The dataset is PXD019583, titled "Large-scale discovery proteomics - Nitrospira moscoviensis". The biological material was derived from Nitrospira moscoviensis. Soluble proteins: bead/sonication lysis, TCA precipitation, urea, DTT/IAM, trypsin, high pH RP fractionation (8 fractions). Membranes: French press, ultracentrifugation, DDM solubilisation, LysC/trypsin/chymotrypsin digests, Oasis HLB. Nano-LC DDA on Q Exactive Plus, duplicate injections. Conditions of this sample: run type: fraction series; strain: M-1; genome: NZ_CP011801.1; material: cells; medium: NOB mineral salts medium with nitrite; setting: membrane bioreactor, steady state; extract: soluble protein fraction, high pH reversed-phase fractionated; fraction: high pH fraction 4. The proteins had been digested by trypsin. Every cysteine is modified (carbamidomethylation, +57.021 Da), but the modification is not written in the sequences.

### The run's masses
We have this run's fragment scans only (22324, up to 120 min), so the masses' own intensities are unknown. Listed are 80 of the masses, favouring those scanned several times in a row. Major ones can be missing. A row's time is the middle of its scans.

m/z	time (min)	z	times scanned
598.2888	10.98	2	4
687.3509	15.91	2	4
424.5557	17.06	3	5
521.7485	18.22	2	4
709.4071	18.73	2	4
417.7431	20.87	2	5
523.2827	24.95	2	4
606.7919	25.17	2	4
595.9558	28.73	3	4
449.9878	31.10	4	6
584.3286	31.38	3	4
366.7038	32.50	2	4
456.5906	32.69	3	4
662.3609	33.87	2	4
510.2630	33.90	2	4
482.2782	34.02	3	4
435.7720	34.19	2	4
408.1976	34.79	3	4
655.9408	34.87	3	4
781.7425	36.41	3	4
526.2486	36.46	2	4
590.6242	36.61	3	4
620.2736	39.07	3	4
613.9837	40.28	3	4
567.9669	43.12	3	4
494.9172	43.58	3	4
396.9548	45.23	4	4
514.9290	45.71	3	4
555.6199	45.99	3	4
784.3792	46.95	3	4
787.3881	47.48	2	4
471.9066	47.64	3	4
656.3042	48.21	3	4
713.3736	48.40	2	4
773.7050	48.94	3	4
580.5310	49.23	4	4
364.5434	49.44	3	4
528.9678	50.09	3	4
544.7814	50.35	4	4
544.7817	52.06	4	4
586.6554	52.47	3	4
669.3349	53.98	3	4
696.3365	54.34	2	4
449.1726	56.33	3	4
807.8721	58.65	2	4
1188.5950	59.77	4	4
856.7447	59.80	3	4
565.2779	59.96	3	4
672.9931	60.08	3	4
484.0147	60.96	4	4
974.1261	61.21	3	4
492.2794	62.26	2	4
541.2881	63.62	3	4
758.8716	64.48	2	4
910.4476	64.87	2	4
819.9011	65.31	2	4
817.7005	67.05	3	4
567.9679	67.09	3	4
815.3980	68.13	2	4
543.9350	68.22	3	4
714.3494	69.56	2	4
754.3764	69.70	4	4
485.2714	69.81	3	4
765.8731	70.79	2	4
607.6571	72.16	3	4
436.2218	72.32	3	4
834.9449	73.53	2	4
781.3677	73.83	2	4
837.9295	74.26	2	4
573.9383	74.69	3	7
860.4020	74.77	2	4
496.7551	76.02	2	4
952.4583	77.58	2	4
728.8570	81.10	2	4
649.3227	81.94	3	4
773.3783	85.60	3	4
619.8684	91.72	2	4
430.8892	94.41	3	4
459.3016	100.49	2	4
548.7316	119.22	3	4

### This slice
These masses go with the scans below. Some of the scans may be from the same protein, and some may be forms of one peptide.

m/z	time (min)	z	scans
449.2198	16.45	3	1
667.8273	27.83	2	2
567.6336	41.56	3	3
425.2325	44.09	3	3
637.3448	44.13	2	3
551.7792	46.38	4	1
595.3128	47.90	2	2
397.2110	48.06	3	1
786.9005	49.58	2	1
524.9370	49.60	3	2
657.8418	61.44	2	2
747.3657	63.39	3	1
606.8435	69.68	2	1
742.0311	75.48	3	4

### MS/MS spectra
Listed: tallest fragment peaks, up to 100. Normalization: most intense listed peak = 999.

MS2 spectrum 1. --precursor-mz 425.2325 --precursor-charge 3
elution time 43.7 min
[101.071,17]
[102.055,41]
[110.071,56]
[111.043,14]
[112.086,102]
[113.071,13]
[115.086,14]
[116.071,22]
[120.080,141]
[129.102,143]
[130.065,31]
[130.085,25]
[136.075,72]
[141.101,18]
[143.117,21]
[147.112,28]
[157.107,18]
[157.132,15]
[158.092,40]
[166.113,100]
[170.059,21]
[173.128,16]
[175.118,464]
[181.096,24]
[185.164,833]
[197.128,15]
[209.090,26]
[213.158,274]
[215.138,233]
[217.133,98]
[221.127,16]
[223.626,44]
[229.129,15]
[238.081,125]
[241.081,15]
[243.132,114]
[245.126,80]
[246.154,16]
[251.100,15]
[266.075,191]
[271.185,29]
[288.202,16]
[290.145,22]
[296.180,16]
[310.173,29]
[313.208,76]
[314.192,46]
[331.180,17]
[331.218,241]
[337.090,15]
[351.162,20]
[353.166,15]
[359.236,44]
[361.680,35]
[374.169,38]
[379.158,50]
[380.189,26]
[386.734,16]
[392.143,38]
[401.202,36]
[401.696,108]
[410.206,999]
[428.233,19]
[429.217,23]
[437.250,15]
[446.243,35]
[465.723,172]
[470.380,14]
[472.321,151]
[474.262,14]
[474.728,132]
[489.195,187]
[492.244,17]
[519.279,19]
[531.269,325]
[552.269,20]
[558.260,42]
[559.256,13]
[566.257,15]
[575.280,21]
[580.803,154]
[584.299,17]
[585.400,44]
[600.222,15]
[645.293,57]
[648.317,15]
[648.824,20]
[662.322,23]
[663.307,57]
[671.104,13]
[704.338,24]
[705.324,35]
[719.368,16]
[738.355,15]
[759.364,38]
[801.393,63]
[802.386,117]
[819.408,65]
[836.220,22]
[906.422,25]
Best hit: IVIEPFEDRR
Posterior probability: 0.99
From: Lipoprotein (NITMOv2_0584, A0A0K2G7W4)
Labelled peaks:
410.206 → y6++
185.164 → a2
175.118 → y1
531.269 → y8++
213.158 → b2
331.218 → y2
215.138 → IE-CO internal
489.195 → PFED internal
465.723 → y7-H2O++
580.803 → y9++
120.080 → imm(F)
474.728 → y7++
802.386 → y6-NH3
243.132 → IE internal
401.696 → y6-NH3++
112.086 → imm(R-NH3)
166.113 → y2++
217.133 → PF-CO internal
245.126 → PF internal
313.208 → y2-H2O
819.408 → y6
801.393 → y6-H2O
645.293 → PFEDR internal
314.192 → y2-NH3
223.626 → y3++
558.260 → y4-NH3
102.055 → imm(E)
158.092 → y1-NH3
374.169 → EPF internal
392.143 → FED internal
401.202 → y6-H2O++
705.324 → y5-NH3
361.680 → y5++
446.243 → y3
704.338 → y5-H2O
429.217 → y3-NH3
428.233 → y3-H2O
157.107 → y1-H2O
353.166 → y5-NH3++

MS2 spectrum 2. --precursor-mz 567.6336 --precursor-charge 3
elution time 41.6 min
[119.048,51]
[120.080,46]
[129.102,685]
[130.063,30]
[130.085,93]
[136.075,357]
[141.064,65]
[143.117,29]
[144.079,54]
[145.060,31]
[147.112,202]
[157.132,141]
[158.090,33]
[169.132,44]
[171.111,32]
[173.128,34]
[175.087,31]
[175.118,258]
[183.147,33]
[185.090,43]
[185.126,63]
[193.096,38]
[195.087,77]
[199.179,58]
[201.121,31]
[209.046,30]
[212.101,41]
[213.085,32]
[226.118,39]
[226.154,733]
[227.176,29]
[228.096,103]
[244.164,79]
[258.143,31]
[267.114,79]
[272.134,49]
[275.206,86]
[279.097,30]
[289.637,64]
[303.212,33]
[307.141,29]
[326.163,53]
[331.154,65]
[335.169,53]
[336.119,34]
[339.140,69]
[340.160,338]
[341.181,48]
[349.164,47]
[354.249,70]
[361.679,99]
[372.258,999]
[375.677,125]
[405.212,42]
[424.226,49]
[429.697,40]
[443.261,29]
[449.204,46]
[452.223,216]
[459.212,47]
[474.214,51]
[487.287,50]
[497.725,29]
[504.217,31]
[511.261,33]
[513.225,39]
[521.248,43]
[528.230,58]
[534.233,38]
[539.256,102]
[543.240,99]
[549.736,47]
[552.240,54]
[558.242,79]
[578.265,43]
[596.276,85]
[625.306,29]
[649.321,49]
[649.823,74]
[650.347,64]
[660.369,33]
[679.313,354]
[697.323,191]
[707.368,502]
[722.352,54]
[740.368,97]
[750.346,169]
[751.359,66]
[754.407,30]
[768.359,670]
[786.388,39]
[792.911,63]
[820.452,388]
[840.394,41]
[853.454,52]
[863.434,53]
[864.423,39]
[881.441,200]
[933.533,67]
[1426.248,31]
Best hit: HGSGLSGTAILGYDPKK
Posterior probability: 0.99
From: Putative 2,3-bisphosphoglycerate-independent phosphoglycerate mutase (apgM, A0A0K2GIS0)
Labelled peaks:
372.258 → y3
226.154 → PK internal
129.102 → y1-H2O
768.359 → b9
707.368 → y6
820.452 → y7
136.075 → imm(Y)
679.313 → b8-H2O
340.160 → b8-H2O++
452.223 → b5
147.112 → y1
881.441 → b10
697.323 → b8
750.346 → b9-H2O
157.132 → AI-CO internal
375.677 → b9-H2O++
539.256 → b6
740.368 → a9
130.085 → y1-NH3
275.206 → y2
596.276 → b7
195.087 → b2
354.249 → y3-H2O
339.140 → b4
933.533 → y8
650.347 → y5
289.637 → b7-H2O++
185.126 → AI internal
199.179 → IL-CO internal
863.434 → b10-H2O
853.454 → a10
487.287 → y4
424.226 → a5
341.181 → DPK internal
349.164 → b8++
449.204 → LGYD internal
521.248 → b6-H2O
185.090 → DP-CO internal
578.265 → b7-H2O
173.128 → LS-CO internal
336.119 → GYD internal
511.261 → a6
171.111 → GL internal
213.085 → DP internal
258.143 → SGL internal
201.121 → LS internal
145.060 → GS internal
279.097 → YD internal
227.176 → IL internal
143.117 → GL-CO internal

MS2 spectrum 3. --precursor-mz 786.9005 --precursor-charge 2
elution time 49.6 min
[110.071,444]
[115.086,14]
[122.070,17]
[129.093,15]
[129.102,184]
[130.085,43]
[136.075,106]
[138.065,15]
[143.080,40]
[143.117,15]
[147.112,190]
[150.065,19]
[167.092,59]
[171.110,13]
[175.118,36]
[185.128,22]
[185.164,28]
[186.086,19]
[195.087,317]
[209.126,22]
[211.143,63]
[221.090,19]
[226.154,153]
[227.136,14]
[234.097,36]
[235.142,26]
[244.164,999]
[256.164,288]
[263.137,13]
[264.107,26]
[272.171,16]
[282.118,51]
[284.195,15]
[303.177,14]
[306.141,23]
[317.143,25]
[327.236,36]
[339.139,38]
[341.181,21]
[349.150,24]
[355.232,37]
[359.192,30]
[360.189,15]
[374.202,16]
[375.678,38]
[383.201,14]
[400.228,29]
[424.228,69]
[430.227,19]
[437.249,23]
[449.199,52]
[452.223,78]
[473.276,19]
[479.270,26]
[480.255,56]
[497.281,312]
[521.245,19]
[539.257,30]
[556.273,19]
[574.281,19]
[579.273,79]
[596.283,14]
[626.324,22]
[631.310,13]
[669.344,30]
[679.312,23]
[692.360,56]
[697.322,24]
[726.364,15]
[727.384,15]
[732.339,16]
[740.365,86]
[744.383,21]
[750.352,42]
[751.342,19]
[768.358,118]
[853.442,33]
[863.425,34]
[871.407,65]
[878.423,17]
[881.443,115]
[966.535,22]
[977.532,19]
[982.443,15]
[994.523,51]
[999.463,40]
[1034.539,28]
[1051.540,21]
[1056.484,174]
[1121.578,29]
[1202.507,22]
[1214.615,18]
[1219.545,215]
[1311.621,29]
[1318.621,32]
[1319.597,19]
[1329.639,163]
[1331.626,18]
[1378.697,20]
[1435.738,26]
Against scan 2, the neutral mass is about 128.09 Da lighter. Shared peaks include scan 2's b4, b5, b6, b7, b8, b9, b10 and y1. Moved by the same mass: scan 2's y3 to 244.164 (y2 here), y4 to 359.192 (y3 here), y6 to 579.273 (y5 here), y7 to 692.360 (y6 here).
Best hit: HGSGLSGTAILGYDPK
Posterior probability: 0.99
From: Putative 2,3-bisphosphoglycerate-independent phosphoglycerate mutase (apgM, A0A0K2GIS0)
Labelled peaks:
244.164 → y2
110.071 → imm(H)
195.087 → b2
147.112 → y1
129.102 → y1-H2O
1329.639 → b14
226.154 → y2-H2O
768.358 → b9
881.443 → b10
136.075 → imm(Y)
579.273 → y5
452.223 → b5
424.228 → a5
167.092 → a2
692.360 → y6
480.255 → y9-H2O++
449.199 → LGYD internal
994.523 → b11
282.118 → b3
130.085 → y1-NH3
750.352 → b9-H2O
339.139 → b4
375.678 → b9-H2O++
863.425 → b10-H2O
539.257 → b6
359.192 → y3
1311.621 → b14-H2O
1121.578 → y11
1034.539 → y10
1435.738 → y15
264.107 → b3-H2O
317.143 → SGTA internal
697.322 → b8
679.312 → b8-H2O
185.128 → AI internal
966.535 → a11
341.181 → y3-H2O
1051.540 → b12
1378.697 → y14
521.245 → b6-H2O
430.227 → y8-NH3++
977.532 → y9
221.090 → GY internal
1214.615 → b13
143.117 → GL-CO internal
284.195 → ILG internal
596.283 → b7
227.136 → y2-NH3
171.110 → GL internal
Likely also present: AALVYGQMNEPPGAR, charge 2, m/z 787.39; its peaks: b2 143.080, y1 175.118, b3 256.164, y3 303.177, b4 355.232, y4 400.228, y5 497.281, y6 626.324, y7 740.365, y8 871.407, y9 999.463, y10 1056.484, y11 1219.545, y12 1318.621

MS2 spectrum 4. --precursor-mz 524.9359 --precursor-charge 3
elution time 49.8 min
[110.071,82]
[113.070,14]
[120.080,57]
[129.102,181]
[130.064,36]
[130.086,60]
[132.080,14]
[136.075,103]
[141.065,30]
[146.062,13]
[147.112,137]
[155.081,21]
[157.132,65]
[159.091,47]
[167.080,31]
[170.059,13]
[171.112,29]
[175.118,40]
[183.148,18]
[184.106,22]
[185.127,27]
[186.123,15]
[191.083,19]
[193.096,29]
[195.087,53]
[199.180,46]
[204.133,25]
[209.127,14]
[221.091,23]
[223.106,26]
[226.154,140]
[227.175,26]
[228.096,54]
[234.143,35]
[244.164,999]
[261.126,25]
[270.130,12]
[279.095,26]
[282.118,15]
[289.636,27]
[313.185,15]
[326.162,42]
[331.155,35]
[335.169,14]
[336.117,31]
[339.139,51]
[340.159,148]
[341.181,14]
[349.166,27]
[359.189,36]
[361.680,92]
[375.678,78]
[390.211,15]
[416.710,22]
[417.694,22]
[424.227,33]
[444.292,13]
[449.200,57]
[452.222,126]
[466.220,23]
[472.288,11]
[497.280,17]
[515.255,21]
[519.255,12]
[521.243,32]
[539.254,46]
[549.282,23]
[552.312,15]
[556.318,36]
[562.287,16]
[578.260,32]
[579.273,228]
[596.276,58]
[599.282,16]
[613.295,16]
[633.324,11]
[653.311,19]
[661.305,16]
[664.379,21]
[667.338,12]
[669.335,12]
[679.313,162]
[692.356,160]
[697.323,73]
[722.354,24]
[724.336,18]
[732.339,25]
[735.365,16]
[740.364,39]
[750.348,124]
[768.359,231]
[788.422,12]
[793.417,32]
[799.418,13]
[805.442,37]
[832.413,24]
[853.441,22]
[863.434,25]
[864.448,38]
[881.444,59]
The same neutral mass as scan 3, at another charge and at about the same time. Shared peaks include scan 3's b8, b9, b10, y1, y2, y3, y5 and y6.
Best hit: HGSGLSGTAILGYDPK
Posterior probability: 0.99
From: Putative 2,3-bisphosphoglycerate-independent phosphoglycerate mutase (apgM, A0A0K2GIS0)
Labelled peaks:
244.164 → y2
768.359 → b9
579.273 → y5
129.102 → y1-H2O
679.313 → b8-H2O
692.356 → y6
340.159 → b8-H2O++
226.154 → y2-H2O
147.112 → y1
452.222 → b5
750.348 → b9-H2O
136.075 → imm(Y)
110.071 → imm(H)
375.678 → b9-H2O++
697.323 → b8
157.132 → AI-CO internal
130.086 → y1-NH3
881.444 → b10
596.276 → b7
449.200 → LGYD internal
195.087 → b2
339.139 → b4
199.180 → IL-CO internal
539.254 → b6
740.364 → a9
805.442 → y7
359.189 → y3
424.227 → a5
578.260 → b7-H2O
521.243 → b6-H2O
336.117 → GYD internal
193.096 → GY-CO internal
171.112 → GL internal
349.166 → b8++
185.127 → AI internal
289.636 → b7-H2O++
227.175 → IL internal
279.095 → YD internal
261.126 → b6-H2O++
863.434 → b10-H2O
221.091 → GY internal
282.118 → b3
341.181 → y3-H2O
519.255 → parent-NH3+++
270.130 → b6++

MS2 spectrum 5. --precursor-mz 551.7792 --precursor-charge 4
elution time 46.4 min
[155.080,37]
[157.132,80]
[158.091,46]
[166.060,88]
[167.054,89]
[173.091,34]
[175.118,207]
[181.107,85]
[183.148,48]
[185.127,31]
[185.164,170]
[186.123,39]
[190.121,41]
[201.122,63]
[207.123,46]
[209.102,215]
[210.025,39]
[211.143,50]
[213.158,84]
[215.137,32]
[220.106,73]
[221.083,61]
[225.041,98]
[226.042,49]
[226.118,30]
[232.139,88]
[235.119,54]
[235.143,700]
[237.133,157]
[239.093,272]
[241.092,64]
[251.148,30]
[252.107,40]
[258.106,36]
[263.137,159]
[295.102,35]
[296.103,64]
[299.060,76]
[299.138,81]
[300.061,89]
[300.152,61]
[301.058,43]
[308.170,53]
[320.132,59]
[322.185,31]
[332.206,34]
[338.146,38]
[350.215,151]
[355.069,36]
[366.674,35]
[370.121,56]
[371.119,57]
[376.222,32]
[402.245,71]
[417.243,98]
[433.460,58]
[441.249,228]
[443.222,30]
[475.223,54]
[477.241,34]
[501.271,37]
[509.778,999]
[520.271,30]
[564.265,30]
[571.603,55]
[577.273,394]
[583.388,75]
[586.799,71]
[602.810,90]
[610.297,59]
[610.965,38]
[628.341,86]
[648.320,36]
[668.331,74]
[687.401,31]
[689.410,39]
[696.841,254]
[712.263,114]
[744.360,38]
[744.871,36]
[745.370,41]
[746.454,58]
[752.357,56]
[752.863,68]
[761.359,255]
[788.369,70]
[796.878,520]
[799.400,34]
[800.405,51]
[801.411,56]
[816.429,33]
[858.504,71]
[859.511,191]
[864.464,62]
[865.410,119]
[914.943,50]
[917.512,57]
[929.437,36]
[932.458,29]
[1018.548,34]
Best hit: YVIVHAEGMADHPRPELGGR
Posterior probability: 0.99
From: Putative 2,3-bisphosphoglycerate-independent phosphoglycerate mutase (apgM, A0A0K2GIS0)
Labelled peaks:
509.778 → y9++
235.143 → a2
796.878 → y15++
577.273 → y16+++
761.359 → y14++
696.841 → y13++
441.249 → y8++
209.102 → HA internal
175.118 → y1
185.164 → VI-CO internal
263.137 → b2
237.133 → VH internal
350.215 → IVH internal
865.410 → y16++
602.810 → y11++
232.139 → y2
628.341 → y6
181.107 → HA-CO internal
213.158 → VI internal
668.331 → y12++
402.245 → y4
788.369 → y15-NH3++
752.863 → y14-H2O++ M+1
864.464 → y8-NH3
300.152 → ELG internal
610.297 → y17+++
320.132 → HAE-H2O internal
752.357 → y14-H2O++
235.119 → HP internal
308.170 → VHA internal
914.943 → y17++
207.123 → HP-CO internal
158.091 → y1-NH3
338.146 → HAE internal
501.271 → y9-NH3++
258.106 → AEG internal
1018.548 → y9
376.222 → b3

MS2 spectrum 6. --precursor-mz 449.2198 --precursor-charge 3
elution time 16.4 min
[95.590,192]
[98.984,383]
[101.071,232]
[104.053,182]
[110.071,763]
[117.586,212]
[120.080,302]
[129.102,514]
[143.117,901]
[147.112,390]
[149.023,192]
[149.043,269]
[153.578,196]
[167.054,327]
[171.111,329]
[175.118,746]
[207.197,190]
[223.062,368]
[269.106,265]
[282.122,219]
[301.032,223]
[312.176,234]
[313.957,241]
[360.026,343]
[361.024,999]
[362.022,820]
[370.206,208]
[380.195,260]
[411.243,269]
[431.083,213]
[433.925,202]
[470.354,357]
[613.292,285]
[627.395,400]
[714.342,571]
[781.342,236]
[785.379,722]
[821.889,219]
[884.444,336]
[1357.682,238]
Best hit: VAGSM[Oxidation]VATSDVHR
Posterior probability: 0.99
From: Putative 2,3-bisphosphoglycerate-independent phosphoglycerate mutase (apgM, A0A0K2GIS0)
Labelled peaks:
143.117 → a2
110.071 → imm(H)
175.118 → y1
785.379 → y7
714.342 → y6
884.444 → y8
171.111 → b2
613.292 → y5
411.243 → y3
312.176 → y2
104.053 → imm(M)

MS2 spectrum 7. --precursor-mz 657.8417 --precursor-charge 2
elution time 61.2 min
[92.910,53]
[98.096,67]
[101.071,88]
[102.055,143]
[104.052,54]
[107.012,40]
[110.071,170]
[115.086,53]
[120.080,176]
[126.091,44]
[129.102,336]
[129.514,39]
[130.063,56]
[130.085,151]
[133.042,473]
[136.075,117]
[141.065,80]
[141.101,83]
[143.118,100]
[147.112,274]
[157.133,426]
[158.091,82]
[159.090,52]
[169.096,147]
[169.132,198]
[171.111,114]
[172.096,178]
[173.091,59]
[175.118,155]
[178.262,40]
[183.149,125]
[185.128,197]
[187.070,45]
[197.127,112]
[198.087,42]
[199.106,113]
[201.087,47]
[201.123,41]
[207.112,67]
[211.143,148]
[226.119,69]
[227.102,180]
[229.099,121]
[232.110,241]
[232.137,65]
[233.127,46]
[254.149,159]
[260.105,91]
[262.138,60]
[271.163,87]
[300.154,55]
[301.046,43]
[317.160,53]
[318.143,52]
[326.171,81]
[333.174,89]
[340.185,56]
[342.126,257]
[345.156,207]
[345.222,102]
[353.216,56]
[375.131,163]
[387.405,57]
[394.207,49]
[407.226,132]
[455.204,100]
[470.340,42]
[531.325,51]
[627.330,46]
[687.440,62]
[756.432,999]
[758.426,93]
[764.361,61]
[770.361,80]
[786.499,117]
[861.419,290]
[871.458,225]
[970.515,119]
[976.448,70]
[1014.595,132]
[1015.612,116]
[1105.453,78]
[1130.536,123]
Best hit: AICVDPQSVLGR
Posterior probability: 0.99
From: Putative 2,3-bisphosphoglycerate-independent phosphoglycerate mutase (apgM, A0A0K2GIS0)
Labelled peaks:
756.432 → y7
133.042 → imm(C(cam))
157.133 → a2
871.458 → y8
345.156 → b3
185.128 → b2
375.131 → CVD internal
175.118 → y1
970.515 → y9
345.222 → y3
101.071 → imm(Q)
158.091 → y1-NH3
232.137 → y2
317.160 → a3
531.325 → y5
Likely also present: LPEDPWGNPYK, charge 2, m/z 658.32; its peaks: y1 147.112, b2 211.143, b3 340.185, y3 407.226, y7 861.419, y8 976.448

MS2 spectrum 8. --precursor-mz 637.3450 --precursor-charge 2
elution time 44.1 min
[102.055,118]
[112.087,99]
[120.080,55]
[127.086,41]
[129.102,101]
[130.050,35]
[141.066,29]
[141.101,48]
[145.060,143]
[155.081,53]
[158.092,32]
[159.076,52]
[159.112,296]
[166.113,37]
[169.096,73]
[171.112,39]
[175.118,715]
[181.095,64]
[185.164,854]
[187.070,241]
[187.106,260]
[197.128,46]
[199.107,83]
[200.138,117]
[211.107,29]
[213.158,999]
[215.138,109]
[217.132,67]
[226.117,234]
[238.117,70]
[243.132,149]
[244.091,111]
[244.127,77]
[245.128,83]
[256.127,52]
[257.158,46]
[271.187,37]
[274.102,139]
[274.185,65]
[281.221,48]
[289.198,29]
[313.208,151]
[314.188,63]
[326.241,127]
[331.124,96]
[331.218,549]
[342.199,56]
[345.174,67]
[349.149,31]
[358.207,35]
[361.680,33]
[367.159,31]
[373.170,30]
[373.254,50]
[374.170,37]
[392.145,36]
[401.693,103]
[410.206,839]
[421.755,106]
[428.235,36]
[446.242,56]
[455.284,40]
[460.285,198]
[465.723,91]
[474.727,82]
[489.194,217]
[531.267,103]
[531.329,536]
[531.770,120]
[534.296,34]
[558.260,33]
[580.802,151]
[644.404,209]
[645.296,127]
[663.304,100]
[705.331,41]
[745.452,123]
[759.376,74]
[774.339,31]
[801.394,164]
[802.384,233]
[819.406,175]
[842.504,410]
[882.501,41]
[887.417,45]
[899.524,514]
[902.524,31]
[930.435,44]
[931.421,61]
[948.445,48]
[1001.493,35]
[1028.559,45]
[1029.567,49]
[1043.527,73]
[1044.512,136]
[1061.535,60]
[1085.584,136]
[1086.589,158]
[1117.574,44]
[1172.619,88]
Same neutral mass as scan 1, at another charge and at about the same time. Shared peaks include that scan's y2, y3, y5++, y6, y6++, y7++, y8++ and y9++.
Best hit: IVIEPFEDRR
Posterior probability: 0.99
From: Lipoprotein (NITMOv2_0584, A0A0K2G7W4)
Labelled peaks:
213.158 → b2
185.164 → a2
410.206 → y6++
175.118 → y1
331.218 → y2
802.384 → y6-NH3
489.194 → PFED internal
819.406 → y6
801.394 → y6-H2O
580.802 → y9++
313.208 → y2-H2O
243.132 → IE internal
1044.512 → y8-NH3
326.241 → b3
645.296 → PFEDR internal
531.770 → y8++ M+1
102.055 → imm(E)
215.138 → IE-CO internal
401.693 → y6-NH3++
531.267 → y8++
112.087 → imm(R-NH3)
465.723 → y7-H2O++
245.128 → PF internal
474.727 → y7++
1043.527 → y8-H2O
217.132 → PF-CO internal
314.188 → y2-NH3
931.421 → y7-NH3
1061.535 → y8
342.199 → VIE internal
446.242 → y3
120.080 → imm(F)
948.445 → y7
930.435 → y7-H2O
705.331 → y5-NH3
455.284 → b4
374.170 → EPF internal
392.145 → FED internal
428.235 → y3-H2O
558.260 → y4-NH3
361.680 → y5++
158.092 → y1-NH3

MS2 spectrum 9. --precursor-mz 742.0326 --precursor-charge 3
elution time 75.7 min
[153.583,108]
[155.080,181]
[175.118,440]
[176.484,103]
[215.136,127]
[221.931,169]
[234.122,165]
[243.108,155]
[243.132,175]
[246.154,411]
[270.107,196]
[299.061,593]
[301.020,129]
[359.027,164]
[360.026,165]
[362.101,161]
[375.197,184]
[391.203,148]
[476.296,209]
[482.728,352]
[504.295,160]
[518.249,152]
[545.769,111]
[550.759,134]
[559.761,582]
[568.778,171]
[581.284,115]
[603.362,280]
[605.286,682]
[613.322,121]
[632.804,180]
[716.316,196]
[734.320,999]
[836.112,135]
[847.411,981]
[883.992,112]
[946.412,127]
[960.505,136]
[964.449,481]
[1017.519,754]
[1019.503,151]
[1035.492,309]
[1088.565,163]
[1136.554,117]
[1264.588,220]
Best hit: LGPHVVMDDATAGLIETEEAR
Posterior probability: 0.99
From: Putative 2,3-bisphosphoglycerate-independent phosphoglycerate mutase (apgM, A0A0K2GIS0)
Labelled peaks:
734.320 → y6
847.411 → y7
1017.519 → y9
605.286 → y5
559.761 → b11-H2O++
964.449 → b9
175.118 → y1
246.154 → y2
482.728 → b9++
1035.492 → b10
603.362 → b6
1264.588 → b13
476.296 → a5
716.316 → y6-H2O
375.197 → y3
155.080 → GP internal
632.804 → b13++
243.132 → IE internal
568.778 → b11++
1088.565 → y10
362.101 → MDD internal
504.295 → b5
518.249 → b10++
960.505 → y8
1136.554 → b11

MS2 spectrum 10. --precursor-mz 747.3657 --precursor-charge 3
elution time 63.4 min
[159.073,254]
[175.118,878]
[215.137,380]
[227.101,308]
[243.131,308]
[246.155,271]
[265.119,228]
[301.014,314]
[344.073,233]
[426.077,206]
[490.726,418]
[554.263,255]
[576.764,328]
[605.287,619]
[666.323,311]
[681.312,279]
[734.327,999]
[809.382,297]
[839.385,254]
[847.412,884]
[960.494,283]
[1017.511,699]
Compared with scan 9, the neutral mass is about 16.00 Da heavier. Recurring here: scan 9's y1, y2, y5, y6, y7, y8 and y9. Moved by the same mass, divided by the ion's charge: scan 9's b9++ to 490.726, b11++ to 576.764.
Best hit: LGPHVVM[Oxidation]DDATAGLIETEEAR
Posterior probability: 0.90
From: Putative 2,3-bisphosphoglycerate-independent phosphoglycerate mutase (apgM, A0A0K2GIS0)
Labelled peaks:
734.327 → y6
847.412 → y7
175.118 → y1
1017.511 → y9
605.287 → y5
490.726 → b9++
215.137 → IE-CO internal
576.764 → b11++
243.131 → IE internal
960.494 → y8
246.155 → y2

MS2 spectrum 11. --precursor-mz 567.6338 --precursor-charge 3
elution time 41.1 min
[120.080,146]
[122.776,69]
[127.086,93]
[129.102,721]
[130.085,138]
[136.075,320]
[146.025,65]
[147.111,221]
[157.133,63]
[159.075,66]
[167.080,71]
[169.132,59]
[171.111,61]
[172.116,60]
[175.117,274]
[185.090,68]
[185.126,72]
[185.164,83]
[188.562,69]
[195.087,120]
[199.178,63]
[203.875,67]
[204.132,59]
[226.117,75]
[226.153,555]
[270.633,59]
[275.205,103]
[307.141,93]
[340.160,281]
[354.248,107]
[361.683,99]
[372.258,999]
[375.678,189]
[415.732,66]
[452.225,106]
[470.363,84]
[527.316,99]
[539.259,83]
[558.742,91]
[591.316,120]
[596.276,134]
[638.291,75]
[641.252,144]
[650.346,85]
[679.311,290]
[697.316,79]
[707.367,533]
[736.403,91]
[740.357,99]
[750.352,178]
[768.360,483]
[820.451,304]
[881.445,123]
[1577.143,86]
The same precursor as scan 2 and at about the same time. Recurring here: that scan's b9, b10, y1, y2, y3, y5, y6 and y7.
Best hit: HGSGLSGTAILGYDPKK
Posterior probability: 0.99
From: Putative 2,3-bisphosphoglycerate-independent phosphoglycerate mutase (apgM, A0A0K2GIS0)
Labelled peaks:
372.258 → y3
129.102 → y1-H2O
226.153 → PK internal
707.367 → y6
768.360 → b9
136.075 → imm(Y)
820.451 → y7
679.311 → b8-H2O
340.160 → b8-H2O++
147.111 → y1
375.678 → b9-H2O++
750.352 → b9-H2O
130.085 → y1-NH3
596.276 → b7
881.445 → b10
195.087 → b2
354.248 → y3-H2O
452.225 → b5
275.205 → y2
650.346 → y5
539.259 → b6
697.316 → b8
185.126 → AI internal
159.075 → GT internal
157.133 → AI-CO internal
171.111 → GL internal

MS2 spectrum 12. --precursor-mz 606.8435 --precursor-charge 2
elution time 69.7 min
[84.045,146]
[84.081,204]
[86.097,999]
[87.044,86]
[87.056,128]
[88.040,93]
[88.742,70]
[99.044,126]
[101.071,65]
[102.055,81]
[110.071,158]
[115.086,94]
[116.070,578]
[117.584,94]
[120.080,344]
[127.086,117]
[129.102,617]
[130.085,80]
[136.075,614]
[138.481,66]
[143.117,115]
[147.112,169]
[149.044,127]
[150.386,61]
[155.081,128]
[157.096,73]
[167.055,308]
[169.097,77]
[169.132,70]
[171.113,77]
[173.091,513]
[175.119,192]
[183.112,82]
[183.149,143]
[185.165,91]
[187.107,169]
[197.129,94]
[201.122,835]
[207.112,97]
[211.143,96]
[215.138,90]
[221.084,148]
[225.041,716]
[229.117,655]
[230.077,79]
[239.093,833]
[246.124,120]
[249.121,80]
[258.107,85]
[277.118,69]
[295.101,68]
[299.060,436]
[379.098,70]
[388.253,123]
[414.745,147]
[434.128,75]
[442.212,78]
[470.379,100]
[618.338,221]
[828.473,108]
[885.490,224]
Best hit: DLVGPLTEGLAK
Posterior probability: 0.99
From: Putative 2,3-bisphosphoglycerate-independent phosphoglycerate mutase (apgM, A0A0K2GIS0)
Labelled peaks:
86.097 → imm(L/I)
201.122 → a2
229.117 → b2
129.102 → y1-H2O
885.490 → y9
618.338 → y6
84.081 → imm(K-NH3)
147.112 → y1
414.745 → y8++
84.045 → imm(E-H2O)
388.253 → y4
828.473 → y8
88.040 → a1
102.055 → imm(E)
130.085 → y1-NH3

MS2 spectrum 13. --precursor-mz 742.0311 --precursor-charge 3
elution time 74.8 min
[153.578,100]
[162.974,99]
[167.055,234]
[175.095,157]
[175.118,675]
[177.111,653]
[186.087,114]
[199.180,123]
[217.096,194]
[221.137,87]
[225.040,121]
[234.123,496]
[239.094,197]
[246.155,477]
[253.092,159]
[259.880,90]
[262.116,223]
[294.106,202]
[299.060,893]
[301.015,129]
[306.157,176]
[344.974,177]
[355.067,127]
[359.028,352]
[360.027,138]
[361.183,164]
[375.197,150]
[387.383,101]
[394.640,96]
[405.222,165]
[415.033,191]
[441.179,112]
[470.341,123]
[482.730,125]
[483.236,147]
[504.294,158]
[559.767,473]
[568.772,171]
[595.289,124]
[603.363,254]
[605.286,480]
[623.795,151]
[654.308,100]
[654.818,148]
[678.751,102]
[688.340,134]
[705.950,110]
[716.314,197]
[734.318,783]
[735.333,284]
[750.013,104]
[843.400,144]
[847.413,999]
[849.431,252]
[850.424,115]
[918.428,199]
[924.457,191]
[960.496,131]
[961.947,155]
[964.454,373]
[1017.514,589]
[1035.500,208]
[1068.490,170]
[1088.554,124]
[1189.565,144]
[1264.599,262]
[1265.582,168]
The same precursor as scan 9. Recurring here: that scan's y2, y3, y5, y6, y7, y8, y9 and y10.
Best hit: LGPHVVMDDATAGLIETEEAR
Posterior probability: 0.99
From: Putative 2,3-bisphosphoglycerate-independent phosphoglycerate mutase (apgM, A0A0K2GIS0)
Labelled peaks:
847.413 → y7
734.318 → y6
175.118 → y1
1017.514 → y9
605.286 → y5
246.155 → y2
559.767 → b11-H2O++
964.454 → b9
1264.599 → b13
603.363 → b6
849.431 → b8
1035.500 → b10
716.314 → y6-H2O
568.772 → b11++
405.222 → b4
504.294 → b5
623.795 → b13-H2O++
375.197 → y3
483.236 → b9++ M+1
1189.565 → b12-H2O
688.340 → y13++
960.496 → y8
482.730 → b9++
1088.554 → y10
595.289 → b12-H2O++

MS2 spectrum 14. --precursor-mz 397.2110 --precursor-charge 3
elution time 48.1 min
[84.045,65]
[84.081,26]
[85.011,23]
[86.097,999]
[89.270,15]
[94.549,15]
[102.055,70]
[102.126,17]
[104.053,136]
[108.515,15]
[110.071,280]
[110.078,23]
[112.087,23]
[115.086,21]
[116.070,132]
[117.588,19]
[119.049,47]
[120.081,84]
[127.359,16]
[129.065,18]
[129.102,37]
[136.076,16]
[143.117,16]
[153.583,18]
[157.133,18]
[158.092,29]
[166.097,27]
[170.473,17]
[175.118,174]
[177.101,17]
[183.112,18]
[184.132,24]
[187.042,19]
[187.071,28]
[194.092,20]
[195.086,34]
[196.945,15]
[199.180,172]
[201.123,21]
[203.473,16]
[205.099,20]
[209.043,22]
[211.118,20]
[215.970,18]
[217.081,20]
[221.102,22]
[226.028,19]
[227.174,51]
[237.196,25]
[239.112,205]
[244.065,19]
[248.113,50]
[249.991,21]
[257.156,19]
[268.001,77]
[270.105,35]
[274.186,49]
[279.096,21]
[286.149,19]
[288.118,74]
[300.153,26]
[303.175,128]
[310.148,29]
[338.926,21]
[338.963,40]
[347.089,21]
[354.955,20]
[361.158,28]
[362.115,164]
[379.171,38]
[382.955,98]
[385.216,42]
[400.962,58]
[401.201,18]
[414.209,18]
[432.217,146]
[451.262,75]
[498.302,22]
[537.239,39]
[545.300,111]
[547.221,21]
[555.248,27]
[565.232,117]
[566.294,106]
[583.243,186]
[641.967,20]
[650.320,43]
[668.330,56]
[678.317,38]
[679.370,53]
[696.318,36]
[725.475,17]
Best hit: LIADTMIEQR
Posterior probability: 0.98
From: Lipoprotein (NITMOv2_0584, A0A0K2G7W4)
Labelled peaks:
86.097 → imm(L/I)
175.118 → y1
199.180 → a2
432.217 → y3
104.053 → imm(M)
303.175 → y2
545.300 → y4
288.118 → ADT internal
102.055 → imm(E)
84.045 → imm(E-H2O)
227.174 → b2
270.105 → ADT-H2O internal
158.092 → y1-NH3
300.153 → IAD internal
112.087 → imm(R-NH3)
286.149 → y2-NH3
414.209 → y3-H2O
401.201 → IADT internal

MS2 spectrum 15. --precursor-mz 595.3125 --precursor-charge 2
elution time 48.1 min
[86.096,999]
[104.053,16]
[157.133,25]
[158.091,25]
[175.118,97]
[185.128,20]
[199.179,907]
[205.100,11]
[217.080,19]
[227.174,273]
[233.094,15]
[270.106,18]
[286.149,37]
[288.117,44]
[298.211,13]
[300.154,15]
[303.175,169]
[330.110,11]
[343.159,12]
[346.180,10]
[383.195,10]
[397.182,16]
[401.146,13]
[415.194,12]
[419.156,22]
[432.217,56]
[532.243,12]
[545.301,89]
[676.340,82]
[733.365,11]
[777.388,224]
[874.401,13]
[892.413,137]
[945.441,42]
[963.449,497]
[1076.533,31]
Same neutral mass as scan 14, in a different charge state and at about the same time. Shared peaks include that scan's b2, y1, y2, y3 and y4.
Best hit: LIADTMIEQR
Posterior probability: 0.99
From: Lipoprotein (NITMOv2_0584, A0A0K2G7W4)
Labelled peaks:
86.096 → imm(L/I)
199.179 → a2
963.449 → y8
227.174 → b2
777.388 → y6
303.175 → y2
892.413 → y7
175.118 → y1
545.301 → y4
676.340 → y5
432.217 → y3
288.117 → ADT internal
945.441 → y8-H2O
286.149 → y2-NH3
1076.533 → y9
158.091 → y1-NH3
157.133 → IA-CO internal
419.156 → ADTM internal
185.128 → IA internal
217.080 → DT internal
270.106 → ADT-H2O internal
104.053 → imm(M)
233.094 → TM internal
300.154 → IAD internal
298.211 → b3
874.401 → y7-H2O
415.194 → y3-NH3
205.100 → TM-CO internal
346.180 → TMI internal

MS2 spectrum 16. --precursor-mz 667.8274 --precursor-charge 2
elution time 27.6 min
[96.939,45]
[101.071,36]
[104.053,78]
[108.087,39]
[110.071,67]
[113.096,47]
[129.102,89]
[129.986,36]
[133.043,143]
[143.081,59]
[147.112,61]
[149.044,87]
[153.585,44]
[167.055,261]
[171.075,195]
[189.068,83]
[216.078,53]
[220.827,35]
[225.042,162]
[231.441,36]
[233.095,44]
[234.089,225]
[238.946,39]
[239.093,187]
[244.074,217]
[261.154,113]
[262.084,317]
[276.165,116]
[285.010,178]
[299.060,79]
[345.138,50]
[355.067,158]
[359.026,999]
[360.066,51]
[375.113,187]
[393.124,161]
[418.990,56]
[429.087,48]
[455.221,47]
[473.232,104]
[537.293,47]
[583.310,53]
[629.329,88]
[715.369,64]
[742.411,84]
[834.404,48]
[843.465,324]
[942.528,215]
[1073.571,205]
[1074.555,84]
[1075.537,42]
Best hit: CTMVTLRPDGGK
Posterior probability: 0.99
From: Putative 2,3-bisphosphoglycerate-independent phosphoglycerate mutase (apgM, A0A0K2GIS0)
Labelled peaks:
843.465 → y8
262.084 → b2
234.089 → a2
244.074 → b2-H2O
942.528 → y9
1073.571 → y10
375.113 → b3-H2O
393.124 → b3
133.043 → a1
261.154 → y3
473.232 → y5
129.102 → y1-H2O
629.329 → y6
742.411 → y7
104.053 → imm(M)
147.112 → y1
537.293 → y10++
455.221 → y5-H2O
233.095 → TM internal

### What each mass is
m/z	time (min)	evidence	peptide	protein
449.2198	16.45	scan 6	VAGSM[Oxidation]VATSDVHR	apgM
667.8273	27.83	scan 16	CTMVTLRPDGGK	apgM
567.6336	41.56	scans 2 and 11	HGSGLSGTAILGYDPKK	apgM
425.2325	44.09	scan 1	IVIEPFEDRR	Lipoprotein (A0A0K2G7W4)
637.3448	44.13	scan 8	IVIEPFEDRR	Lipoprotein (A0A0K2G7W4)
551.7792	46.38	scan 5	YVIVHAEGMADHPRPELGGR	apgM
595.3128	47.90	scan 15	LIADTMIEQR	Lipoprotein (A0A0K2G7W4)
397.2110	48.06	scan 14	LIADTMIEQR	Lipoprotein (A0A0K2G7W4)
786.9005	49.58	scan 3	HGSGLSGTAILGYDPK	apgM
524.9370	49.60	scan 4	HGSGLSGTAILGYDPK	apgM
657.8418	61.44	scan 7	AICVDPQSVLGR	apgM
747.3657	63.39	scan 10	LGPHVVM[Oxidation]DDATAGLIETEEAR	apgM
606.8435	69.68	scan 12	DLVGPLTEGLAK	apgM
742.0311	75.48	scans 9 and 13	LGPHVVMDDATAGLIETEEAR	apgM

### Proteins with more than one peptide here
- Scans 1, 8, 14 and 15: 2 peptides of Lipoprotein (NITMOv2_0584, A0A0K2G7W4). These scans cover residues 49-58 and 197-206 of its 212 residues.
- Scans 2, 3, 4, 5, 6, 7, 9, 10, 11, 12, 13 and 16: 8 peptides of Putative 2,3-bisphosphoglycerate-independent phosphoglycerate mutase (apgM, A0A0K2GIS0). These scans cover residues 3-22, 54-70, 96-107, 115-135, 171-182, 248-260 and 327-338 of its 403 residues.